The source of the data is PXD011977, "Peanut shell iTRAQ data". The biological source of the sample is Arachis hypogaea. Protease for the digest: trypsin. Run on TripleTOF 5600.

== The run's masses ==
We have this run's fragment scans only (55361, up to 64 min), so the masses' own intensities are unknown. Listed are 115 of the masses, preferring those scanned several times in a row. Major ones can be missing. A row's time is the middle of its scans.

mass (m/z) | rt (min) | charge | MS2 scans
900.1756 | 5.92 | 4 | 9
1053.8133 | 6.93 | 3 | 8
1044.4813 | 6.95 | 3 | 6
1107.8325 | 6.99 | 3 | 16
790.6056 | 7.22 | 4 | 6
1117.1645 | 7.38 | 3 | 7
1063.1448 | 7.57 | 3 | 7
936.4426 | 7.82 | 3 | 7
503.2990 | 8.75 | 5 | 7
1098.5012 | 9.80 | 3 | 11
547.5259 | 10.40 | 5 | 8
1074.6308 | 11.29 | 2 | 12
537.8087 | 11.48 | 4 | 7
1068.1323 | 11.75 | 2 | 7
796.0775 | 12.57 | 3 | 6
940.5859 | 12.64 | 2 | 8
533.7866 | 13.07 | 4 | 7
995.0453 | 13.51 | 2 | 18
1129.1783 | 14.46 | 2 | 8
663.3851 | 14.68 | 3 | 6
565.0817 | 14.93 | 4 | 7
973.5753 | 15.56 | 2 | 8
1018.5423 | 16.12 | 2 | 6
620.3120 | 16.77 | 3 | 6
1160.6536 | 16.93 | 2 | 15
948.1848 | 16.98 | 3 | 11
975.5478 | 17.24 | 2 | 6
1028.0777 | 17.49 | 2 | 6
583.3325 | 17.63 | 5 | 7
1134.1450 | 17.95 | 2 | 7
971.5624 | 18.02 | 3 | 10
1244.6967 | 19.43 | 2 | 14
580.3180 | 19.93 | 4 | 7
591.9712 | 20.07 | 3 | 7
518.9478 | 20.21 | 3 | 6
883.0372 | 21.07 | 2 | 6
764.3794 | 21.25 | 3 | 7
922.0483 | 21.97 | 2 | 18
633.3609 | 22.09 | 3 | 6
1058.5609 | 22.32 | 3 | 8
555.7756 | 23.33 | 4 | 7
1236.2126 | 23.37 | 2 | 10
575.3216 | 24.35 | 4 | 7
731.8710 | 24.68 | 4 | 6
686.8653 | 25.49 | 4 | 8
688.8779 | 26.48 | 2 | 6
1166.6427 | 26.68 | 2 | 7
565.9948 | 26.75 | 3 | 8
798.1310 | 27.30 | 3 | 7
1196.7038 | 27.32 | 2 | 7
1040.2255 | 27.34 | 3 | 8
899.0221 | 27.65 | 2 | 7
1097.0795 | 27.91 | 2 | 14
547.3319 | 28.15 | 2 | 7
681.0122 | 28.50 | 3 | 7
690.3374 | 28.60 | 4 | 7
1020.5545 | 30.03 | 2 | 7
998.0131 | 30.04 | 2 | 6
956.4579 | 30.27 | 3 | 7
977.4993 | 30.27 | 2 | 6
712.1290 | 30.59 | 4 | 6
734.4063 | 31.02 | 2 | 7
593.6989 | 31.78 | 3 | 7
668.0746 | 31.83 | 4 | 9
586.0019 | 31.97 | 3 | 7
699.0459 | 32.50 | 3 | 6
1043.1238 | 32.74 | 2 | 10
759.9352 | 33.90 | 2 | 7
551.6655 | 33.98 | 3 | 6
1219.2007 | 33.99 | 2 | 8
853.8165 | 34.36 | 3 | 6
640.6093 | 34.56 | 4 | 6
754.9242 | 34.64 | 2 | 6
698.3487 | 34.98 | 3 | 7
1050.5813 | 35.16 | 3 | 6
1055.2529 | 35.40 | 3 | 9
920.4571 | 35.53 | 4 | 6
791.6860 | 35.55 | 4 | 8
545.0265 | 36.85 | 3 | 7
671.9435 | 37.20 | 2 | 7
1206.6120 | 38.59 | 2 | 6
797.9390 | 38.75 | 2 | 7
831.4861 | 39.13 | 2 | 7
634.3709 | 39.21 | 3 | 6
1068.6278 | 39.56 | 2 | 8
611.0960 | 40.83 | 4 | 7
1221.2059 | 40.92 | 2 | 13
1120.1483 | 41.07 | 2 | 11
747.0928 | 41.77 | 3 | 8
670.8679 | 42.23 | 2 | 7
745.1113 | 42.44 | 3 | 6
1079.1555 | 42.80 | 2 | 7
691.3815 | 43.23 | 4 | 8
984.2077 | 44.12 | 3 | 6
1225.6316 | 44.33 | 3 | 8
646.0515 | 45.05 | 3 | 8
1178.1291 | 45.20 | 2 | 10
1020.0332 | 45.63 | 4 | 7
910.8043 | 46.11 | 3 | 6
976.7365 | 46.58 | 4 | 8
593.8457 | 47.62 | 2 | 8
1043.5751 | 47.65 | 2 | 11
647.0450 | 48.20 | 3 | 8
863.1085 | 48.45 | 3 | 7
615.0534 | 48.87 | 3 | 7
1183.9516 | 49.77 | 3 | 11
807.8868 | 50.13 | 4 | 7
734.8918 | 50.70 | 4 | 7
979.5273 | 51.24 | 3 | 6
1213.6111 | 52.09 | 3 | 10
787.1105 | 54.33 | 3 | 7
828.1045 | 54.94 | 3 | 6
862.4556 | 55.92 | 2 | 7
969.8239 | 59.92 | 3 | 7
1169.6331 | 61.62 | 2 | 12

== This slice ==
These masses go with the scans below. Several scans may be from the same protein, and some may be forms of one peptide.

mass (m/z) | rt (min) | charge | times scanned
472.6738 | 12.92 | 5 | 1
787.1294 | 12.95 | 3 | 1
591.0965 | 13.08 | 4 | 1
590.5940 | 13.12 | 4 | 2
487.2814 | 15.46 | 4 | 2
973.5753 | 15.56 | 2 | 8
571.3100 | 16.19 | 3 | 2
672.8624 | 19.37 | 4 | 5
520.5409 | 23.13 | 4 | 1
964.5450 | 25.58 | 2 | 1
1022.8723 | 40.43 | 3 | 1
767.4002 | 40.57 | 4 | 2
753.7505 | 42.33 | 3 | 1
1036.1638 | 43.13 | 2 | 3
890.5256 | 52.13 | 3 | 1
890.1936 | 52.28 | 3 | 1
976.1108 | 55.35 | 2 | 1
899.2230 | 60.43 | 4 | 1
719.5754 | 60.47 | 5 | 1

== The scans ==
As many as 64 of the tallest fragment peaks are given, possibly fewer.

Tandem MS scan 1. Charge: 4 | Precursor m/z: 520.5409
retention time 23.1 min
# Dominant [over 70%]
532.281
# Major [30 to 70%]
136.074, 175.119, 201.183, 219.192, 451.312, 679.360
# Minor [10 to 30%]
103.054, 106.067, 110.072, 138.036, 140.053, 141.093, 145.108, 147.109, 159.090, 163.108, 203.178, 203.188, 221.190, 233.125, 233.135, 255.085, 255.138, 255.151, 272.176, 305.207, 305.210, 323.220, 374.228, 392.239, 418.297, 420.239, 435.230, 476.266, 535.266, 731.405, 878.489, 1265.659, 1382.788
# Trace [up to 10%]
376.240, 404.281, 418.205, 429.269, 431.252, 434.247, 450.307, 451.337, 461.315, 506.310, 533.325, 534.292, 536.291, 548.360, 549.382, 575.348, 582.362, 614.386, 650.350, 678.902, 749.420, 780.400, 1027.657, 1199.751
Explained peaks: 175.12: y1, 272.18: y2, 435.23: y3, 532.28: y4, 679.36: y5, 780.40: y6, 418.30: b1, 323.22: b3 2+, 1027.66: b7, 418.21: y3-NH3, 1382.79: b11-H2O, 136.07: Y immonium, 305.21: intact tag
ID: [+304.2054]-LARP[+15.9949]VLGGNTTFPYPR, 0.70; alternatively something unlisted, 0.30

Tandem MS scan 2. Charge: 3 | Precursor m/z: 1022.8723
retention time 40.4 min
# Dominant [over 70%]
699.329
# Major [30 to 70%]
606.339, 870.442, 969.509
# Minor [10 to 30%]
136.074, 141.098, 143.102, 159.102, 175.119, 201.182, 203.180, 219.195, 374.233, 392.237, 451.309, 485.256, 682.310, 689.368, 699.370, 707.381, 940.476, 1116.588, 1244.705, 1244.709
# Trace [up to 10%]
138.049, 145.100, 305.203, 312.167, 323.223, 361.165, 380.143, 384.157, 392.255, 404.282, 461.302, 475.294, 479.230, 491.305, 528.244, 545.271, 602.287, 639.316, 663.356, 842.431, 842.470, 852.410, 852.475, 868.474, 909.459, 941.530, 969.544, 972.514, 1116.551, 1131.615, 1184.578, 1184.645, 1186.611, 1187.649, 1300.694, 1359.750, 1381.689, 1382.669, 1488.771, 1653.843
Explained peaks: 175.12: y1, 545.27: y5, 602.29: y6, 699.33: y7, 1131.62: y8, 1244.71: y9, 1359.75: y10, 1488.77: y11, 940.48: y14 2+, 392.24: b1, 491.31: b2, 606.34: b3, 707.38: b4, 870.44: b5, 969.51: b6, 1116.59: b7, 1187.65: b8, 1300.69: b9, 1184.65: b15 2+, 528.24: y5-NH3, 682.31: y7-NH3, 689.37: b4-H2O, 380.14: int DTY, 136.07: Y immonium
ID: [+304.2054]-SVDTYVFALYDEDLK[+304.2054]PGPGSER, 0.99

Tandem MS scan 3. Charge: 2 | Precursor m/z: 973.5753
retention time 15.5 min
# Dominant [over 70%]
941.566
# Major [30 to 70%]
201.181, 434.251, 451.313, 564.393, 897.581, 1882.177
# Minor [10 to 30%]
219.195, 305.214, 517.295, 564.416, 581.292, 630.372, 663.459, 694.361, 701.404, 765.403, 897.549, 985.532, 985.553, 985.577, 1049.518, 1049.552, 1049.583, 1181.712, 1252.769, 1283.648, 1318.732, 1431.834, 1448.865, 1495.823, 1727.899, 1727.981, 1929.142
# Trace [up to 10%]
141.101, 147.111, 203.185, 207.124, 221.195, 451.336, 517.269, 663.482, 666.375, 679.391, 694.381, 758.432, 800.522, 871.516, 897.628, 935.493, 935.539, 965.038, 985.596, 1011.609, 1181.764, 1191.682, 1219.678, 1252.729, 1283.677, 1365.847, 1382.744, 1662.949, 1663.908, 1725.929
Explained peaks: 451.31: y1, 564.39: y2, 663.46: y3, 800.52: y4, 897.58: y5, 1011.61: y6, 1181.71: y8, 1252.77: y9, 1365.85: y10, 434.25: b1, 581.29: b2, 694.38: b3, 765.40: b4, 935.49: b6, 1049.55: b7, 1283.68: b9, 1382.74: b10, 1495.82: b11, 630.37: b3-CH4SO, 701.40: b4-CH4SO, 758.43: b5-CH4SO, 871.52: b6-CH4SO, 985.55: b7-CH4SO, 1318.73: b10-CH4SO, 666.38: a3, 941.57: precursor-CH4SO 2+, 965.04: precursor-NH3 2+
ID: [+304.2054]-EM[+15.9949]IAGLNPHVIK[+304.2054], 0.99

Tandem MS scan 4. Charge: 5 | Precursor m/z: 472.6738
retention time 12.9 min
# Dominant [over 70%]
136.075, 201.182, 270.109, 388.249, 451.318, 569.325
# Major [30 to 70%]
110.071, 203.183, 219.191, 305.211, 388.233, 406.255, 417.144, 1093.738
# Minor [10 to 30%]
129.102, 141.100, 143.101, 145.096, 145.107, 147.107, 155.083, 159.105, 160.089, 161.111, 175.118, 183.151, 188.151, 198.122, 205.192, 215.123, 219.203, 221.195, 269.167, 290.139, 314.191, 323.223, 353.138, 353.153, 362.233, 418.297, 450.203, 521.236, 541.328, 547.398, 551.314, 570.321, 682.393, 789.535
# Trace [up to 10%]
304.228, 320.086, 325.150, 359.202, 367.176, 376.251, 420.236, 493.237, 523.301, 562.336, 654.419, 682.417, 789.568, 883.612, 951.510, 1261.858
Explained peaks: 451.32: y1, 883.61: y2, 1093.74: y4, 1261.86: y6, 406.26: b1, 569.33: b2, 682.42: b3, 951.51: b6, 551.31: b2-H2O, 541.33: a2, 654.42: a3, 270.11: int PGD, 417.14: int PGDM[+15.9949], 136.08: Y immonium, 305.21: intact tag
ID: [+304.2054]-TYLPGDM[+15.9949]PAPLK[+304.2054]K[+304.2054], 0.99

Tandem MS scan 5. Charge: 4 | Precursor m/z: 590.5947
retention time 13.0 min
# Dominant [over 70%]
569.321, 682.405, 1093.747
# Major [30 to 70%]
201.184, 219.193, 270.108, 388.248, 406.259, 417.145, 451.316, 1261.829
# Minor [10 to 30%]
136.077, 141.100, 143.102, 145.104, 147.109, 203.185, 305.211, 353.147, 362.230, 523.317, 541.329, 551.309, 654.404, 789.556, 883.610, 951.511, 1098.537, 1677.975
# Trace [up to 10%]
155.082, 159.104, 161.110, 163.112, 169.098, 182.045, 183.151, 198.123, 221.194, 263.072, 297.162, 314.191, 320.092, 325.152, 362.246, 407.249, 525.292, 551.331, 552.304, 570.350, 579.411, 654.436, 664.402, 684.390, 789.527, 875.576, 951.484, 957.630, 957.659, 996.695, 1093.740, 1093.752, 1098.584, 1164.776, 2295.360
Same neutral mass as scan 4, in a different charge state and at about the same time. Recurring here: scan 4's b1, b2, b3, b6, y1, y2 and y4.
Explained peaks: 451.32: y1, 883.61: y2, 996.70: y3, 1093.75: y4, 1164.78: y5, 1261.83: y6, 1677.98: y10, 406.26: b1, 569.32: b2, 682.41: b3, 951.51: b6, 1098.54: b7, 551.31: b2-H2O, 664.40: b3-H2O, 541.33: a2, 654.40: a3, 141.10: int PA-CO, 155.08: int PG, 169.10: int PA, 270.11: int PGD, 320.09: int GDM[+15.9949], 417.15: int PGDM[+15.9949], 136.08: Y immonium, 305.21: intact tag
ID: [+304.2054]-TYLPGDM[+15.9949]PAPLK[+304.2054]K[+304.2054], 0.99

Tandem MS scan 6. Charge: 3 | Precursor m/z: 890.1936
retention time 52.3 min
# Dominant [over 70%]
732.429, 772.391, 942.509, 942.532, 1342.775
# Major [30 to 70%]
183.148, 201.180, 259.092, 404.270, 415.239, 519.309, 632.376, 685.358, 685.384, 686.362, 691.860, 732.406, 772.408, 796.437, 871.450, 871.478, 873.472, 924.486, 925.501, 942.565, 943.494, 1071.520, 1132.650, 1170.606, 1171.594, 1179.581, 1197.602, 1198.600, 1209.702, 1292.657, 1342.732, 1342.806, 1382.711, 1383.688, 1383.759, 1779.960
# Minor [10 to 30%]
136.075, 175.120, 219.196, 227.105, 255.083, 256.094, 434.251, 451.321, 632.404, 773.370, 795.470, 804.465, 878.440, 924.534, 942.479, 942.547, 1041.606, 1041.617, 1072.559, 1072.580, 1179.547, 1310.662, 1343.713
Explained peaks: 175.12: y1, 804.47: y7, 1132.65: y10, 1342.78: y12, 434.25: b1, 732.43: b4, 942.57: b6, 1041.62: b7, 924.53: b6-H2O, 1209.70: b9-H2O
ID: [+304.2054]-ELGQPLVVSVPISQINTITSLR, 0.90

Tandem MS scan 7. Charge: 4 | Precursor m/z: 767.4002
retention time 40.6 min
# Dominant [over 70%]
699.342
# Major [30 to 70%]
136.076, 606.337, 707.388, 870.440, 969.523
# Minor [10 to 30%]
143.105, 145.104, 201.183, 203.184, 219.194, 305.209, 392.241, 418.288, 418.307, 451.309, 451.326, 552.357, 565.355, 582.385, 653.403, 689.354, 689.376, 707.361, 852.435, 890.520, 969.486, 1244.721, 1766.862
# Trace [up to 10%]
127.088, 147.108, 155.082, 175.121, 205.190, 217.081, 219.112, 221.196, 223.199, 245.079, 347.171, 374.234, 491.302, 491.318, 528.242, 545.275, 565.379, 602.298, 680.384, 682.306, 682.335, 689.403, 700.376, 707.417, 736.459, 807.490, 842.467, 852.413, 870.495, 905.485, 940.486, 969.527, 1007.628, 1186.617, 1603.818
Same neutral mass as scan 2, at another charge and at about the same time. The peaks in common include that scan's b5, b6, y1, y5, y6, y7, y9 and y14 2+.
Explained peaks: 175.12: y1, 545.28: y5, 602.30: y6, 699.34: y7, 1244.72: y9, 680.38: y10 2+, 1603.82: y12, 1766.86: y13, 940.49: y14 2+, 392.24: b1, 491.32: b2, 606.34: b3, 707.39: b4, 870.44: b5, 969.52: b6, 528.24: y5-NH3, 682.31: y7-NH3, 689.38: b4-H2O, 852.44: b5-H2O, 127.09: int PG-CO, 155.08: int PG, 217.08: int DT, 219.11: int FA, 245.08: int DE, 136.08: Y immonium
ID: [+304.2054]-SVDTYVFALYDEDLK[+304.2054]PGPGSER, 0.99

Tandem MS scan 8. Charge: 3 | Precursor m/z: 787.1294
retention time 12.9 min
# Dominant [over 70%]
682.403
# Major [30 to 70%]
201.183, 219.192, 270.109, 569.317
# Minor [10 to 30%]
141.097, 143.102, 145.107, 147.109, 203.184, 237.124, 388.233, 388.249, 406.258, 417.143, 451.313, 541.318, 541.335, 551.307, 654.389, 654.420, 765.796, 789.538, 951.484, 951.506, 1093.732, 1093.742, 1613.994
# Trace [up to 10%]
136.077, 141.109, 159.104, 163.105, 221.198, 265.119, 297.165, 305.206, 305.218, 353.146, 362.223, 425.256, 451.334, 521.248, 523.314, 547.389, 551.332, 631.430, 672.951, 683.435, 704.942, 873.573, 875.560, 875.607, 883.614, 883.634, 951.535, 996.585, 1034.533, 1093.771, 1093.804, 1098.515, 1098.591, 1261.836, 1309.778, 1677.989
Same neutral mass as scan 5, in a different charge state and at about the same time. The peaks in common include that scan's b2, b3, b6, y1, y2, y4, y6 and y10.
Explained peaks: 451.31: y1, 883.61: y2, 1093.74: y4, 547.39: y4 2+, 1261.84: y6, 631.43: y6 2+, 704.94: y7 2+, 1677.99: y10, 406.26: b1, 569.32: b2, 682.40: b3, 951.51: b6, 551.31: b2-H2O, 541.34: a2, 654.42: a3, 765.80: precursor-CH4SO 3+, 270.11: int PGD, 417.14: int PGDM[+15.9949], 136.08: Y immonium
ID: [+304.2054]-TYLPGDM[+15.9949]PAPLK[+304.2054]K[+304.2054], 0.99

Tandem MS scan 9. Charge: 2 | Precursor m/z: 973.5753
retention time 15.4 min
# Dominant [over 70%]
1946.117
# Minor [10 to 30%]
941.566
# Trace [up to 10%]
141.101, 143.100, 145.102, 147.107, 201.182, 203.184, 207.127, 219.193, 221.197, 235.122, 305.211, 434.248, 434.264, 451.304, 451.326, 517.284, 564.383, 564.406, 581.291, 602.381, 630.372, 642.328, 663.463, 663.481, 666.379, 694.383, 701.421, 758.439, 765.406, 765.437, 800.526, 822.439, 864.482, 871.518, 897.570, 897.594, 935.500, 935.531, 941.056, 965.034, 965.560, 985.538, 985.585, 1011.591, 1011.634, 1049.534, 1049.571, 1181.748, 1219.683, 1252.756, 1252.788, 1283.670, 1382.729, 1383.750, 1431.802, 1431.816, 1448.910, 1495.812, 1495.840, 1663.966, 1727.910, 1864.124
The same precursor as scan 3 and at about the same time. The peaks in common include scan 3's b9, b10, b11, y2, y3, y4, y5 and y9.
Explained peaks: 451.33: y1, 564.41: y2, 663.46: y3, 800.53: y4, 897.59: y5, 1011.63: y6, 1181.75: y8, 1252.76: y9, 434.25: b1, 581.29: b2, 694.38: b3, 765.41: b4, 822.44: b5, 935.53: b6, 1049.57: b7, 1283.67: b9, 642.33: b9 2+, 1382.73: b10, 1495.81: b11, 1495.84: y11-NH3, 758.44: b5-CH4SO, 871.52: b6-CH4SO, 666.38: a3, 941.57: precursor-CH4SO 2+, 305.21: intact tag
ID: [+304.2054]-EM[+15.9949]IAGLNPHVIK[+304.2054], 0.99

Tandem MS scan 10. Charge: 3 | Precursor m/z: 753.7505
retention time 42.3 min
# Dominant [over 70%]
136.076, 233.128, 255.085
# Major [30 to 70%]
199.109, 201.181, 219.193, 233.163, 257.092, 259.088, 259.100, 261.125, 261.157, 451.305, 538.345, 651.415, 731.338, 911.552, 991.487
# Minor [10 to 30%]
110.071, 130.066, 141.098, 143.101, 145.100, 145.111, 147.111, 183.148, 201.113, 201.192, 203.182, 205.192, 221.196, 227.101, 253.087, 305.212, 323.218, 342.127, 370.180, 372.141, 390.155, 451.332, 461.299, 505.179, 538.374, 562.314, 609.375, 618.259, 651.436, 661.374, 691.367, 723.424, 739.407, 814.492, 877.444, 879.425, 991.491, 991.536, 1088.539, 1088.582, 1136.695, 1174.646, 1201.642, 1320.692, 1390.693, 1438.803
Explained peaks: 538.35: y2, 651.44: y3, 814.49: y4, 911.55: y5, 261.16: b2, 739.41: b6, 991.49: b8, 1088.54: b9, 1201.64: b10, 991.54: y14-NH3 2+, 233.16: a2, 110.07: H immonium, 136.08: Y immonium, 305.21: intact tag
ID: LFILDHHDPLFPYLSK[+304.2054], 0.99

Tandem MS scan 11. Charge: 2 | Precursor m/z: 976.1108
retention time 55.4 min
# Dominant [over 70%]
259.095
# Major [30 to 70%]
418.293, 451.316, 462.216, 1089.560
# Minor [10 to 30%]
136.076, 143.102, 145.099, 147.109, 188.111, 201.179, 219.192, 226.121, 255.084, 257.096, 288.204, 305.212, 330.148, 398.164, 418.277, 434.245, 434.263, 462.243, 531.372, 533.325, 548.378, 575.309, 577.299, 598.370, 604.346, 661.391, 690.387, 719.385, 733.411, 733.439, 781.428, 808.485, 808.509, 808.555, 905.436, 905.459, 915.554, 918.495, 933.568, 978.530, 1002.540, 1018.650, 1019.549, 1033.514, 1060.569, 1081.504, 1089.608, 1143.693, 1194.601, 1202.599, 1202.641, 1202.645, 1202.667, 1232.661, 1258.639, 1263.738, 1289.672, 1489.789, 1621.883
Explained peaks: 451.32: y1, 808.51: y4, 1018.65: y6, 418.29: b1, 531.37: b2, 733.44: b4, 933.57: b6, 1143.69: b8, 915.55: b6-H2O, 305.21: intact tag
ID: [+304.2054]-ILSDLSPIPLFK[+304.2054], 0.99

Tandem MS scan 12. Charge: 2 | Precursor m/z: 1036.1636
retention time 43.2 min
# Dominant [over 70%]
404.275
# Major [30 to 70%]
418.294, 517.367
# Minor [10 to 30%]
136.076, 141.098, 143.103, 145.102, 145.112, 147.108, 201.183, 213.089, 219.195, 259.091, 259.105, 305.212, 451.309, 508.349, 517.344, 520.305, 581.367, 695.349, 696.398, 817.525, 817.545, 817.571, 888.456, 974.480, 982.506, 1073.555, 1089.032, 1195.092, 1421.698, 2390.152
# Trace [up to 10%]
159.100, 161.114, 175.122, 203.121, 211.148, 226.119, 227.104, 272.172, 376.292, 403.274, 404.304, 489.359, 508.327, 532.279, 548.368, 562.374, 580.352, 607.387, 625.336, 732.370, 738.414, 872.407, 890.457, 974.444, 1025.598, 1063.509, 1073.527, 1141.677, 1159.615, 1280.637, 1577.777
Explained peaks: 451.31: y1, 508.35: y2, 817.55: y5, 404.28: b1, 517.37: b2, 1141.68: b8, 376.29: a1, 489.36: a2, 305.21: intact tag
ID: [+304.2054]-VIPQLQSALPLVGK[+304.2054], 0.70; alternatively something unlisted, 0.30

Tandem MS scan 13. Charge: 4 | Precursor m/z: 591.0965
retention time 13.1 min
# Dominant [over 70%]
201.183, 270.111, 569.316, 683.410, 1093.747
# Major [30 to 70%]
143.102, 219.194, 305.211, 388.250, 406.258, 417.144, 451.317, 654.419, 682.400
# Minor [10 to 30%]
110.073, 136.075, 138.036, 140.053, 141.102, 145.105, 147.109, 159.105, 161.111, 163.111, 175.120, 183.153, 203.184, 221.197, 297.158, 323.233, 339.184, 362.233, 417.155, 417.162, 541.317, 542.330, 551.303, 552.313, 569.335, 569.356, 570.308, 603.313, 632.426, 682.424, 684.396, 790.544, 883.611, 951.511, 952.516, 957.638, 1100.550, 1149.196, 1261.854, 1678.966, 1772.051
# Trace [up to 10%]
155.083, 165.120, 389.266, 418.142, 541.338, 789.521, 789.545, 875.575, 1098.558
Explained peaks: 451.32: y1, 883.61: y2, 1093.75: y4, 1261.85: y6, 406.26: b1, 569.32: b2, 682.40: b3, 951.51: b6, 1098.56: b7, 551.30: b2-H2O, 541.34: a2, 654.42: a3, 417.14: int PGDM[+15.9949], 136.08: Y immonium, 305.21: intact tag, 683.41: b3 isotope, 952.52: b6 isotope
ID: [+304.2054]-TYLPGDM[+15.9949]PAPLK[+304.2054]K[+304.2054] via the M+2 peak, 0.85; alternatively [+304.2054]-TYLP[+15.9949]GDMPAPLK[+304.2054]K[+304.2054] via the M+2 peak, 0.10
The doubt is over which residue is modified.

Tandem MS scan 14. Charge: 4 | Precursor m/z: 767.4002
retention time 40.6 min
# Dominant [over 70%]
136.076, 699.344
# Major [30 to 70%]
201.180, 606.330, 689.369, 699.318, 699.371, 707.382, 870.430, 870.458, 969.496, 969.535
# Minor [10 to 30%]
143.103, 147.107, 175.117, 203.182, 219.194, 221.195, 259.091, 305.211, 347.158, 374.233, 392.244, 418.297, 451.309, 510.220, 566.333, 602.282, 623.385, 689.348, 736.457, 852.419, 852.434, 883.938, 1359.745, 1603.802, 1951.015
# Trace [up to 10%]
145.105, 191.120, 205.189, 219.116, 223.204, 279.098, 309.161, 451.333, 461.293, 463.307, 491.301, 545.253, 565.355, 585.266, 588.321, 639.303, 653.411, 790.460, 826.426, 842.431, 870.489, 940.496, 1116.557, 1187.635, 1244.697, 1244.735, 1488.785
The same precursor as scan 7 and at about the same time. Shared peaks include that scan's b4, b5, b6, y1, y7, y9, y12 and y14 2+.
Explained peaks: 175.12: y1, 602.28: y6, 699.34: y7, 566.33: y8 2+, 1244.74: y9, 1359.75: y10, 1488.79: y11, 1603.80: y12, 883.94: y13 2+, 940.50: y14 2+, 1951.02: y15, 392.24: b1, 606.33: b3, 707.38: b4, 870.46: b5, 969.54: b6, 1187.64: b8, 585.27: y6-NH3, 588.32: b3-H2O, 689.37: b4-H2O, 852.43: b5-H2O, 279.10: int YD, 790.46: int EDLK[+304.2054], 136.08: Y immonium, 305.21: intact tag
ID: [+304.2054]-SVDTYVFALYDEDLK[+304.2054]PGPGSER, 0.99

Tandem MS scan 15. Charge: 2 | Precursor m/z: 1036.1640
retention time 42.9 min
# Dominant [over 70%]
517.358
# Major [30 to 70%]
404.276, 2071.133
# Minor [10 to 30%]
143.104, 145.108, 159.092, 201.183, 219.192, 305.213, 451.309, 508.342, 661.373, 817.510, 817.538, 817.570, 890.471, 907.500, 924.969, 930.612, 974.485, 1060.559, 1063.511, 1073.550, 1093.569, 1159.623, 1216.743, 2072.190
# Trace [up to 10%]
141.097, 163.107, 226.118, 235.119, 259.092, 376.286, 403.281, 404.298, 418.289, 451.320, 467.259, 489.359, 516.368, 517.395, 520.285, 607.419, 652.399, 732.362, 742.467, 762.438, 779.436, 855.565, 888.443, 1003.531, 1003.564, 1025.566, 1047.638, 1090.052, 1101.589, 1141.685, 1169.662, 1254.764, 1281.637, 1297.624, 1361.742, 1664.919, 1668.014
Explained peaks: 451.32: y1, 508.34: y2, 607.42: y3, 817.54: y5, 930.61: y6, 1216.74: y9, 1668.01: y13, 404.28: b1, 517.36: b2, 742.47: b4, 855.57: b5, 1141.69: b8, 1254.76: b9, 376.29: a1, 489.36: a2, 467.26: int PQLQ, 305.21: intact tag
ID: [+304.2054]-VIPQLQSALPLVGK[+304.2054], 0.99

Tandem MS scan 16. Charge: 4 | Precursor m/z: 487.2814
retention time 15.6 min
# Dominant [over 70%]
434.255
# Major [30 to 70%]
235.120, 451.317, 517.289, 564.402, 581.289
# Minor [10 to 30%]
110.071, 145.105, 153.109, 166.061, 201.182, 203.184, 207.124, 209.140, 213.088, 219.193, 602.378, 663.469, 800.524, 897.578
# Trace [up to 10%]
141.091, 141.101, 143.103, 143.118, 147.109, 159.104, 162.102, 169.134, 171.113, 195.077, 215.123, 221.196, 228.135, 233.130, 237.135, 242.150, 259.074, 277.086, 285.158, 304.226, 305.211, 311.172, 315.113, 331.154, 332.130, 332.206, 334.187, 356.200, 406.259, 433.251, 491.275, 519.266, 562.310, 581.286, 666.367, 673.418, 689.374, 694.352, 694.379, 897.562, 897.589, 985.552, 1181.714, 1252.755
The same neutral mass as scan 3, at another charge and at about the same time. Recurring here: that scan's b3, y1, y2, y3, y4, y5, y8 and y9.
Explained peaks: 451.32: y1, 564.40: y2, 663.47: y3, 800.52: y4, 897.58: y5, 1181.71: y8, 1252.76: y9, 434.26: b1, 581.29: b2, 694.38: b3, 517.29: b2-CH4SO, 406.26: a1, 143.12: int GL-CO, 171.11: int GL, 207.12: int PH-CO, 209.14: int HV-CO, 228.14: int LN, 235.12: int PH, 237.14: int HV, 242.15: int IAG, 334.19: int PHV, 110.07: H immonium, 305.21: intact tag
ID: [+304.2054]-EM[+15.9949]IAGLNPHVIK[+304.2054], 0.99

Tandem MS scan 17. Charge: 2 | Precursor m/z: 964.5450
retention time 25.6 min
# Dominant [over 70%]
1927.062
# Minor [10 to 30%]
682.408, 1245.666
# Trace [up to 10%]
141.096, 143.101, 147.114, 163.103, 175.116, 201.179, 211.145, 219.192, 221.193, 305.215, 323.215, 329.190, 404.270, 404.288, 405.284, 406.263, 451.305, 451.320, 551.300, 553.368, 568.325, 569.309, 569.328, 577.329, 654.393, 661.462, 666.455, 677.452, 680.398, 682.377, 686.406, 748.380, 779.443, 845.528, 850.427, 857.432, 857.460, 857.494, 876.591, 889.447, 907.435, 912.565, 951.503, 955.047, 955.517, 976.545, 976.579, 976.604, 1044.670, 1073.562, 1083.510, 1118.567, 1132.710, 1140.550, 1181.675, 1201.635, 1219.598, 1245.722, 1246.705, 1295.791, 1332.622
Explained peaks: 451.32: y1, 661.46: y3, 976.58: y6, 1245.67: y9, 406.26: b1, 569.33: b2, 682.41: b3, 951.50: b6, 955.05: precursor-H2O 2+, 955.52: precursor-NH3 2+, 305.22: intact tag
ID: [+304.2054]-TYLPGDM[+15.9949]PAPLK[+304.2054] via the M+1 peak, 0.40; alternatively [+304.2054]-TYLPGDMPAP[+15.9949]LK[+304.2054] via the M+1 peak, 0.30; alternatively [+304.2054]-TYLPGDMP[+15.9949]APLK[+304.2054] via the M+1 peak, 0.25
The doubt is over which residue is modified.

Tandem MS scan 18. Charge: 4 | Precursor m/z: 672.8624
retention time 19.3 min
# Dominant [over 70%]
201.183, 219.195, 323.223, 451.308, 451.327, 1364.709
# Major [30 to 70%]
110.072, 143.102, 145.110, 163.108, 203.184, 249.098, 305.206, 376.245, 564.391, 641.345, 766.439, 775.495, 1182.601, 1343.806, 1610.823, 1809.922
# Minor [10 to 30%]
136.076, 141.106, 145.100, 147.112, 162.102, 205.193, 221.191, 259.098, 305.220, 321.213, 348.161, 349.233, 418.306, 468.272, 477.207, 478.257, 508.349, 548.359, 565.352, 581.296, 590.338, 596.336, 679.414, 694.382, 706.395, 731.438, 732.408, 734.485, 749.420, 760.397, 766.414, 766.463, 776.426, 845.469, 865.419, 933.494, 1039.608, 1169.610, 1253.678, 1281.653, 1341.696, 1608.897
Explained peaks: 565.35: y2, 679.41: y3, 766.44: y4, 1182.60: b9, 1281.65: b10, 641.35: b10 2+, 1610.82: b13, 1809.92: b15, 749.42: y4-NH3, 1364.71: b11-H2O, 1253.68: a10, 110.07: H immonium
ID: [+304.2054]-Q[-17.0265]HVESSLGGVTVEQAISNNK[+304.2054], 0.30; alternatively something unlisted, 0.70

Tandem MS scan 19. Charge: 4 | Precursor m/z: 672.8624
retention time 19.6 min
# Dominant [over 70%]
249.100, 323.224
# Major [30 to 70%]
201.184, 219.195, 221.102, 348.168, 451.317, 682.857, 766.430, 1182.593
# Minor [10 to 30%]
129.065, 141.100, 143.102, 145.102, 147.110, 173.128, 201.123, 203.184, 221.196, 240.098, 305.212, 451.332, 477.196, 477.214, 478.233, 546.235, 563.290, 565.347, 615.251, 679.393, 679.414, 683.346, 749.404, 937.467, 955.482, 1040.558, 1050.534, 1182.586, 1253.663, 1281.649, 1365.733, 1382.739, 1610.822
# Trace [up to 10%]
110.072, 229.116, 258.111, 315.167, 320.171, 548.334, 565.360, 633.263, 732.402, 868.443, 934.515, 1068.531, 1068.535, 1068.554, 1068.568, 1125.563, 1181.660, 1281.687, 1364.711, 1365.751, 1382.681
Explained peaks: 451.32: y1, 565.36: y2, 679.41: y3, 766.43: y4, 868.44: b5, 955.48: b6, 1068.57: b7, 1125.56: b8, 563.29: b8 2+, 1182.59: b9, 1281.69: b10, 1382.74: b11, 1610.82: b13, 548.33: y2-NH3, 749.40: y4-NH3, 937.47: b6-H2O, 1050.53: b7-H2O, 1364.71: b11-H2O, 682.86: b11-H2O 2+, 683.35: b11-NH3 2+, 732.40: b12-H2O 2+, 315.17: int ISN, 110.07: H immonium, 305.21: intact tag
ID: [+304.2054]-Q[-17.0265]HVESSLGGVTVEQAISNNK[+304.2054], 0.70; alternatively something unlisted, 0.30

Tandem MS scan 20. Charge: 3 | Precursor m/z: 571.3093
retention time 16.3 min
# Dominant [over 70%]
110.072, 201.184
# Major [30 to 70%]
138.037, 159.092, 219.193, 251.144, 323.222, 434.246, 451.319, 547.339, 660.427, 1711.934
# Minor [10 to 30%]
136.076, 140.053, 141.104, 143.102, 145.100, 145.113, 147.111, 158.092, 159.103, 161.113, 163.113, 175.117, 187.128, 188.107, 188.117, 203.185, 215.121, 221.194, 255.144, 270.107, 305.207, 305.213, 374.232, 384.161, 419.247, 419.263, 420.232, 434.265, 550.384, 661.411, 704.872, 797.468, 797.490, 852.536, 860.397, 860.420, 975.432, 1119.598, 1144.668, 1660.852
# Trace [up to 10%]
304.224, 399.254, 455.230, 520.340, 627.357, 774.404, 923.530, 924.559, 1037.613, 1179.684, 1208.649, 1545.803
Explained peaks: 175.12: y1, 860.40: y6, 975.43: y7, 852.54: b2, 158.09: y1-NH3, 255.14: y2-NH3, 1711.93: precursor, 159.09: W immonium, 305.21: intact tag
ID: [+304.2054]-K[+304.2054]N[+0.9840]ESWWPR, 0.30; alternatively something unlisted, 0.70

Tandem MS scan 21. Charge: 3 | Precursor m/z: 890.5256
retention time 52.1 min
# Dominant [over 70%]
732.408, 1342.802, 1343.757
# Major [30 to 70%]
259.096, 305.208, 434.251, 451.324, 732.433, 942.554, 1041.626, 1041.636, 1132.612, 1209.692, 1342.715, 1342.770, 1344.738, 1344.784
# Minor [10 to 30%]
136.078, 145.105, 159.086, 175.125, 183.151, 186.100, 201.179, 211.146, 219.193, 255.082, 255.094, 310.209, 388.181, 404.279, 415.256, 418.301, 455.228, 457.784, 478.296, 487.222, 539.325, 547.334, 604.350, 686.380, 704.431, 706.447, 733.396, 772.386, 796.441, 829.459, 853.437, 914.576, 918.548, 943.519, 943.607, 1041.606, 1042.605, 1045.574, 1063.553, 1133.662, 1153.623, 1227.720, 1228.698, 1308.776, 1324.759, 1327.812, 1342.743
Explained peaks: 1045.57: y9, 1132.61: y10, 1342.77: y12, 434.25: b1, 547.33: b2, 604.35: b3, 732.41: b4, 829.46: b5, 942.55: b6, 1041.63: b7, 1227.72: b9, 1228.70: y11-NH3, 1324.76: y12-H2O, 1209.69: b9-H2O, 1308.78: b10-H2O, 310.21: int PLV, 305.21: intact tag
ID: [+304.2054]-ELGQPLVVSVPISQINTITSLR via the M+1 peak, 0.90

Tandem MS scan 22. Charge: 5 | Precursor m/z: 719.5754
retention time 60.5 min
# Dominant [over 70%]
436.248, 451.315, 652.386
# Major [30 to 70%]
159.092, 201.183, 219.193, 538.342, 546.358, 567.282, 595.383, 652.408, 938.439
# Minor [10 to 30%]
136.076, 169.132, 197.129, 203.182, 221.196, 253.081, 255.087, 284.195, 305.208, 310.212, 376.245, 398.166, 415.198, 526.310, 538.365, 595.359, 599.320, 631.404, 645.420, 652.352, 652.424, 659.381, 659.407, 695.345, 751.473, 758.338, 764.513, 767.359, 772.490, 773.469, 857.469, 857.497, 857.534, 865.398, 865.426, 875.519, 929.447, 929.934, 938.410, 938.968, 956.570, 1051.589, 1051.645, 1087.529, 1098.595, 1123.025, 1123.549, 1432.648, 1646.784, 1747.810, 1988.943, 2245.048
Explained peaks: 451.32: y1, 538.34: y2, 595.38: y3, 652.39: y4, 751.47: y5, 436.25: b1, 567.28: b2, 695.35: b3, 1432.65: b9, 767.36: b10 2+, 1646.78: b11, 1747.81: b12, 938.44: b13 2+, 1988.94: b14, 1087.53: b16 2+, 2245.05: b17, 1123.03: b17 2+, 758.34: b10-H2O 2+, 865.43: b12-H2O 2+, 929.45: b13-H2O 2+, 929.93: b13-NH3 2+, 284.20: int LAV, 159.09: W immonium, 305.21: intact tag
ID: [+304.2054]-MMQQIDEDHTLTQLANAWLDLAVGGSK[+304.2054], 0.99

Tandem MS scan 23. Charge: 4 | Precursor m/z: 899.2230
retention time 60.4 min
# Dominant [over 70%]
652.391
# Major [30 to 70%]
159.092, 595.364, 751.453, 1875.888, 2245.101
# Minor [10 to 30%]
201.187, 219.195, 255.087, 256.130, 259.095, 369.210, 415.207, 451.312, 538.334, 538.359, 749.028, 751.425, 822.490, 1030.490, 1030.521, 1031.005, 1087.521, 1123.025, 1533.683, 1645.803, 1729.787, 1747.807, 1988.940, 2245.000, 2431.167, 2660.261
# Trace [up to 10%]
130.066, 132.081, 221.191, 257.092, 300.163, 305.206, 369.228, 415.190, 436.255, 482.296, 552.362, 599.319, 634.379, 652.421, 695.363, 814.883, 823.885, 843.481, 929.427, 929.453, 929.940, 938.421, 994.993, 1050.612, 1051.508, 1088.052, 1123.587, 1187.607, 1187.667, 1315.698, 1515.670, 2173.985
The same neutral mass as scan 22, at another charge and at about the same time. Shared peaks include that scan's b1, b12, b14, b16 2+, b17 2+, y1 and y4.
Explained peaks: 451.31: y1, 538.36: y2, 595.36: y3, 652.39: y4, 751.45: y5, 822.49: y6, 1050.61: y8, 436.26: b1, 695.36: b3, 1051.51: b6, 1533.68: b10, 823.89: b11 2+, 1747.81: b12, 1875.89: b13, 1988.94: b14, 994.99: b14 2+, 1030.52: b15 2+, 1087.52: b16 2+, 2245.10: b17, 1123.03: b17 2+, 2431.17: b18, 634.38: y4-H2O, 1515.67: b10-H2O, 814.88: b11-H2O 2+, 1729.79: b12-H2O, 929.45: b13-H2O 2+, 929.94: b13-NH3 2+, 159.09: W immonium
ID: [+304.2054]-MMQQIDEDHTLTQLANAWLDLAVGGSK[+304.2054], 0.99

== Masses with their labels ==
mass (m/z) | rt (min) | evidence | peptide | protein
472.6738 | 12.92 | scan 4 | [+304.2054]-TYLPGDM[+15.9949]PAPLK[+304.2054]K[+304.2054] | Lipoxygenase (A0A445BMH6)
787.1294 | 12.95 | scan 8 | [+304.2054]-TYLPGDM[+15.9949]PAPLK[+304.2054]K[+304.2054] | Lipoxygenase (A0A445BMH6)
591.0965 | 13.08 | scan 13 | [+304.2054]-TYLPGDM[+15.9949]PAPLK[+304.2054]K[+304.2054] via the M+2 peak (site uncertain) | Lipoxygenase (A0A445BMH6)
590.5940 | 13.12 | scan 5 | [+304.2054]-TYLPGDM[+15.9949]PAPLK[+304.2054]K[+304.2054] | Lipoxygenase (A0A445BMH6)
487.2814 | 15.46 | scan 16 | [+304.2054]-EM[+15.9949]IAGLNPHVIK[+304.2054] | Lipoxygenase (A0A445BMH6)
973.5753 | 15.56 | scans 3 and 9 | [+304.2054]-EM[+15.9949]IAGLNPHVIK[+304.2054] | Lipoxygenase (A0A445BMH6)
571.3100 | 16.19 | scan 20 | [+304.2054]-K[+304.2054]N[+0.9840]ESWWPR (only a guess) | a variant or close relative of Lipoxygenase (A0A445BMH6), if the peptide is right
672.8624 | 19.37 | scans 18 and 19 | [+304.2054]-Q[-17.0265]HVESSLGGVTVEQAISNNK[+304.2054] (uncertain) | Lipoxygenase (A0A445BMH6), if the peptide is right
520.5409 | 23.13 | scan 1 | [+304.2054]-LARP[+15.9949]VLGGNTTFPYPR (uncertain) | Lipoxygenase (A0A445BMH6), if the peptide is right
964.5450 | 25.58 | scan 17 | [+304.2054]-TYLPGDM[+15.9949]PAPLK[+304.2054] via the M+1 peak (site uncertain) | Lipoxygenase (A0A445BMH6)
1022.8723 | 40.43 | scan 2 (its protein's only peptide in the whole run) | [+304.2054]-SVDTYVFALYDEDLK[+304.2054]PGPGSER | glucan endo-1,3-beta-D-glucosidase (A0A445CE38) (rests on one peptide)
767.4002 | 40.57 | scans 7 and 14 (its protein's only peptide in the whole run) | [+304.2054]-SVDTYVFALYDEDLK[+304.2054]PGPGSER | glucan endo-1,3-beta-D-glucosidase (A0A445CE38) (rests on one peptide)
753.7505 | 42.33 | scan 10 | LFILDHHDPLFPYLSK[+304.2054] | Lipoxygenase (A0A445BMH6)
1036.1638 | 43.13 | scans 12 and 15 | [+304.2054]-VIPQLQSALPLVGK[+304.2054] | Lipoxygenase (A0A445BMH6)
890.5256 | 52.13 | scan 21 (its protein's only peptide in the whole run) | [+304.2054]-ELGQPLVVSVPISQINTITSLR via the M+1 peak | RNA helicase (A0A445D9U6) (rests on one peptide)
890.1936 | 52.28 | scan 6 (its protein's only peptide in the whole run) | [+304.2054]-ELGQPLVVSVPISQINTITSLR | RNA helicase (A0A445D9U6) (rests on one peptide)
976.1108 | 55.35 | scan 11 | [+304.2054]-ILSDLSPIPLFK[+304.2054] | Lipoxygenase (A0A445BMH6)
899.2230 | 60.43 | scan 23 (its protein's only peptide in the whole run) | [+304.2054]-MMQQIDEDHTLTQLANAWLDLAVGGSK[+304.2054] | Coatomer subunit epsilon (A0A444WP95) (rests on one peptide)
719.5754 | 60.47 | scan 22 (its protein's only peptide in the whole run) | [+304.2054]-MMQQIDEDHTLTQLANAWLDLAVGGSK[+304.2054] | Coatomer subunit epsilon (A0A444WP95) (rests on one peptide)

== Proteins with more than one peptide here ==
- Scans 3, 4, 5, 8, 9, 10, 11, 13, 15, 16 and 17: 6 peptides of Lipoxygenase (Ahy_A09g045482, A0A445BMH6). These scans cover residues 176-188, 294-307, 330-341, 376-387 and 433-448 of its 867 residues. Scans 1, 12, 18, 19 and 20 may belong here too.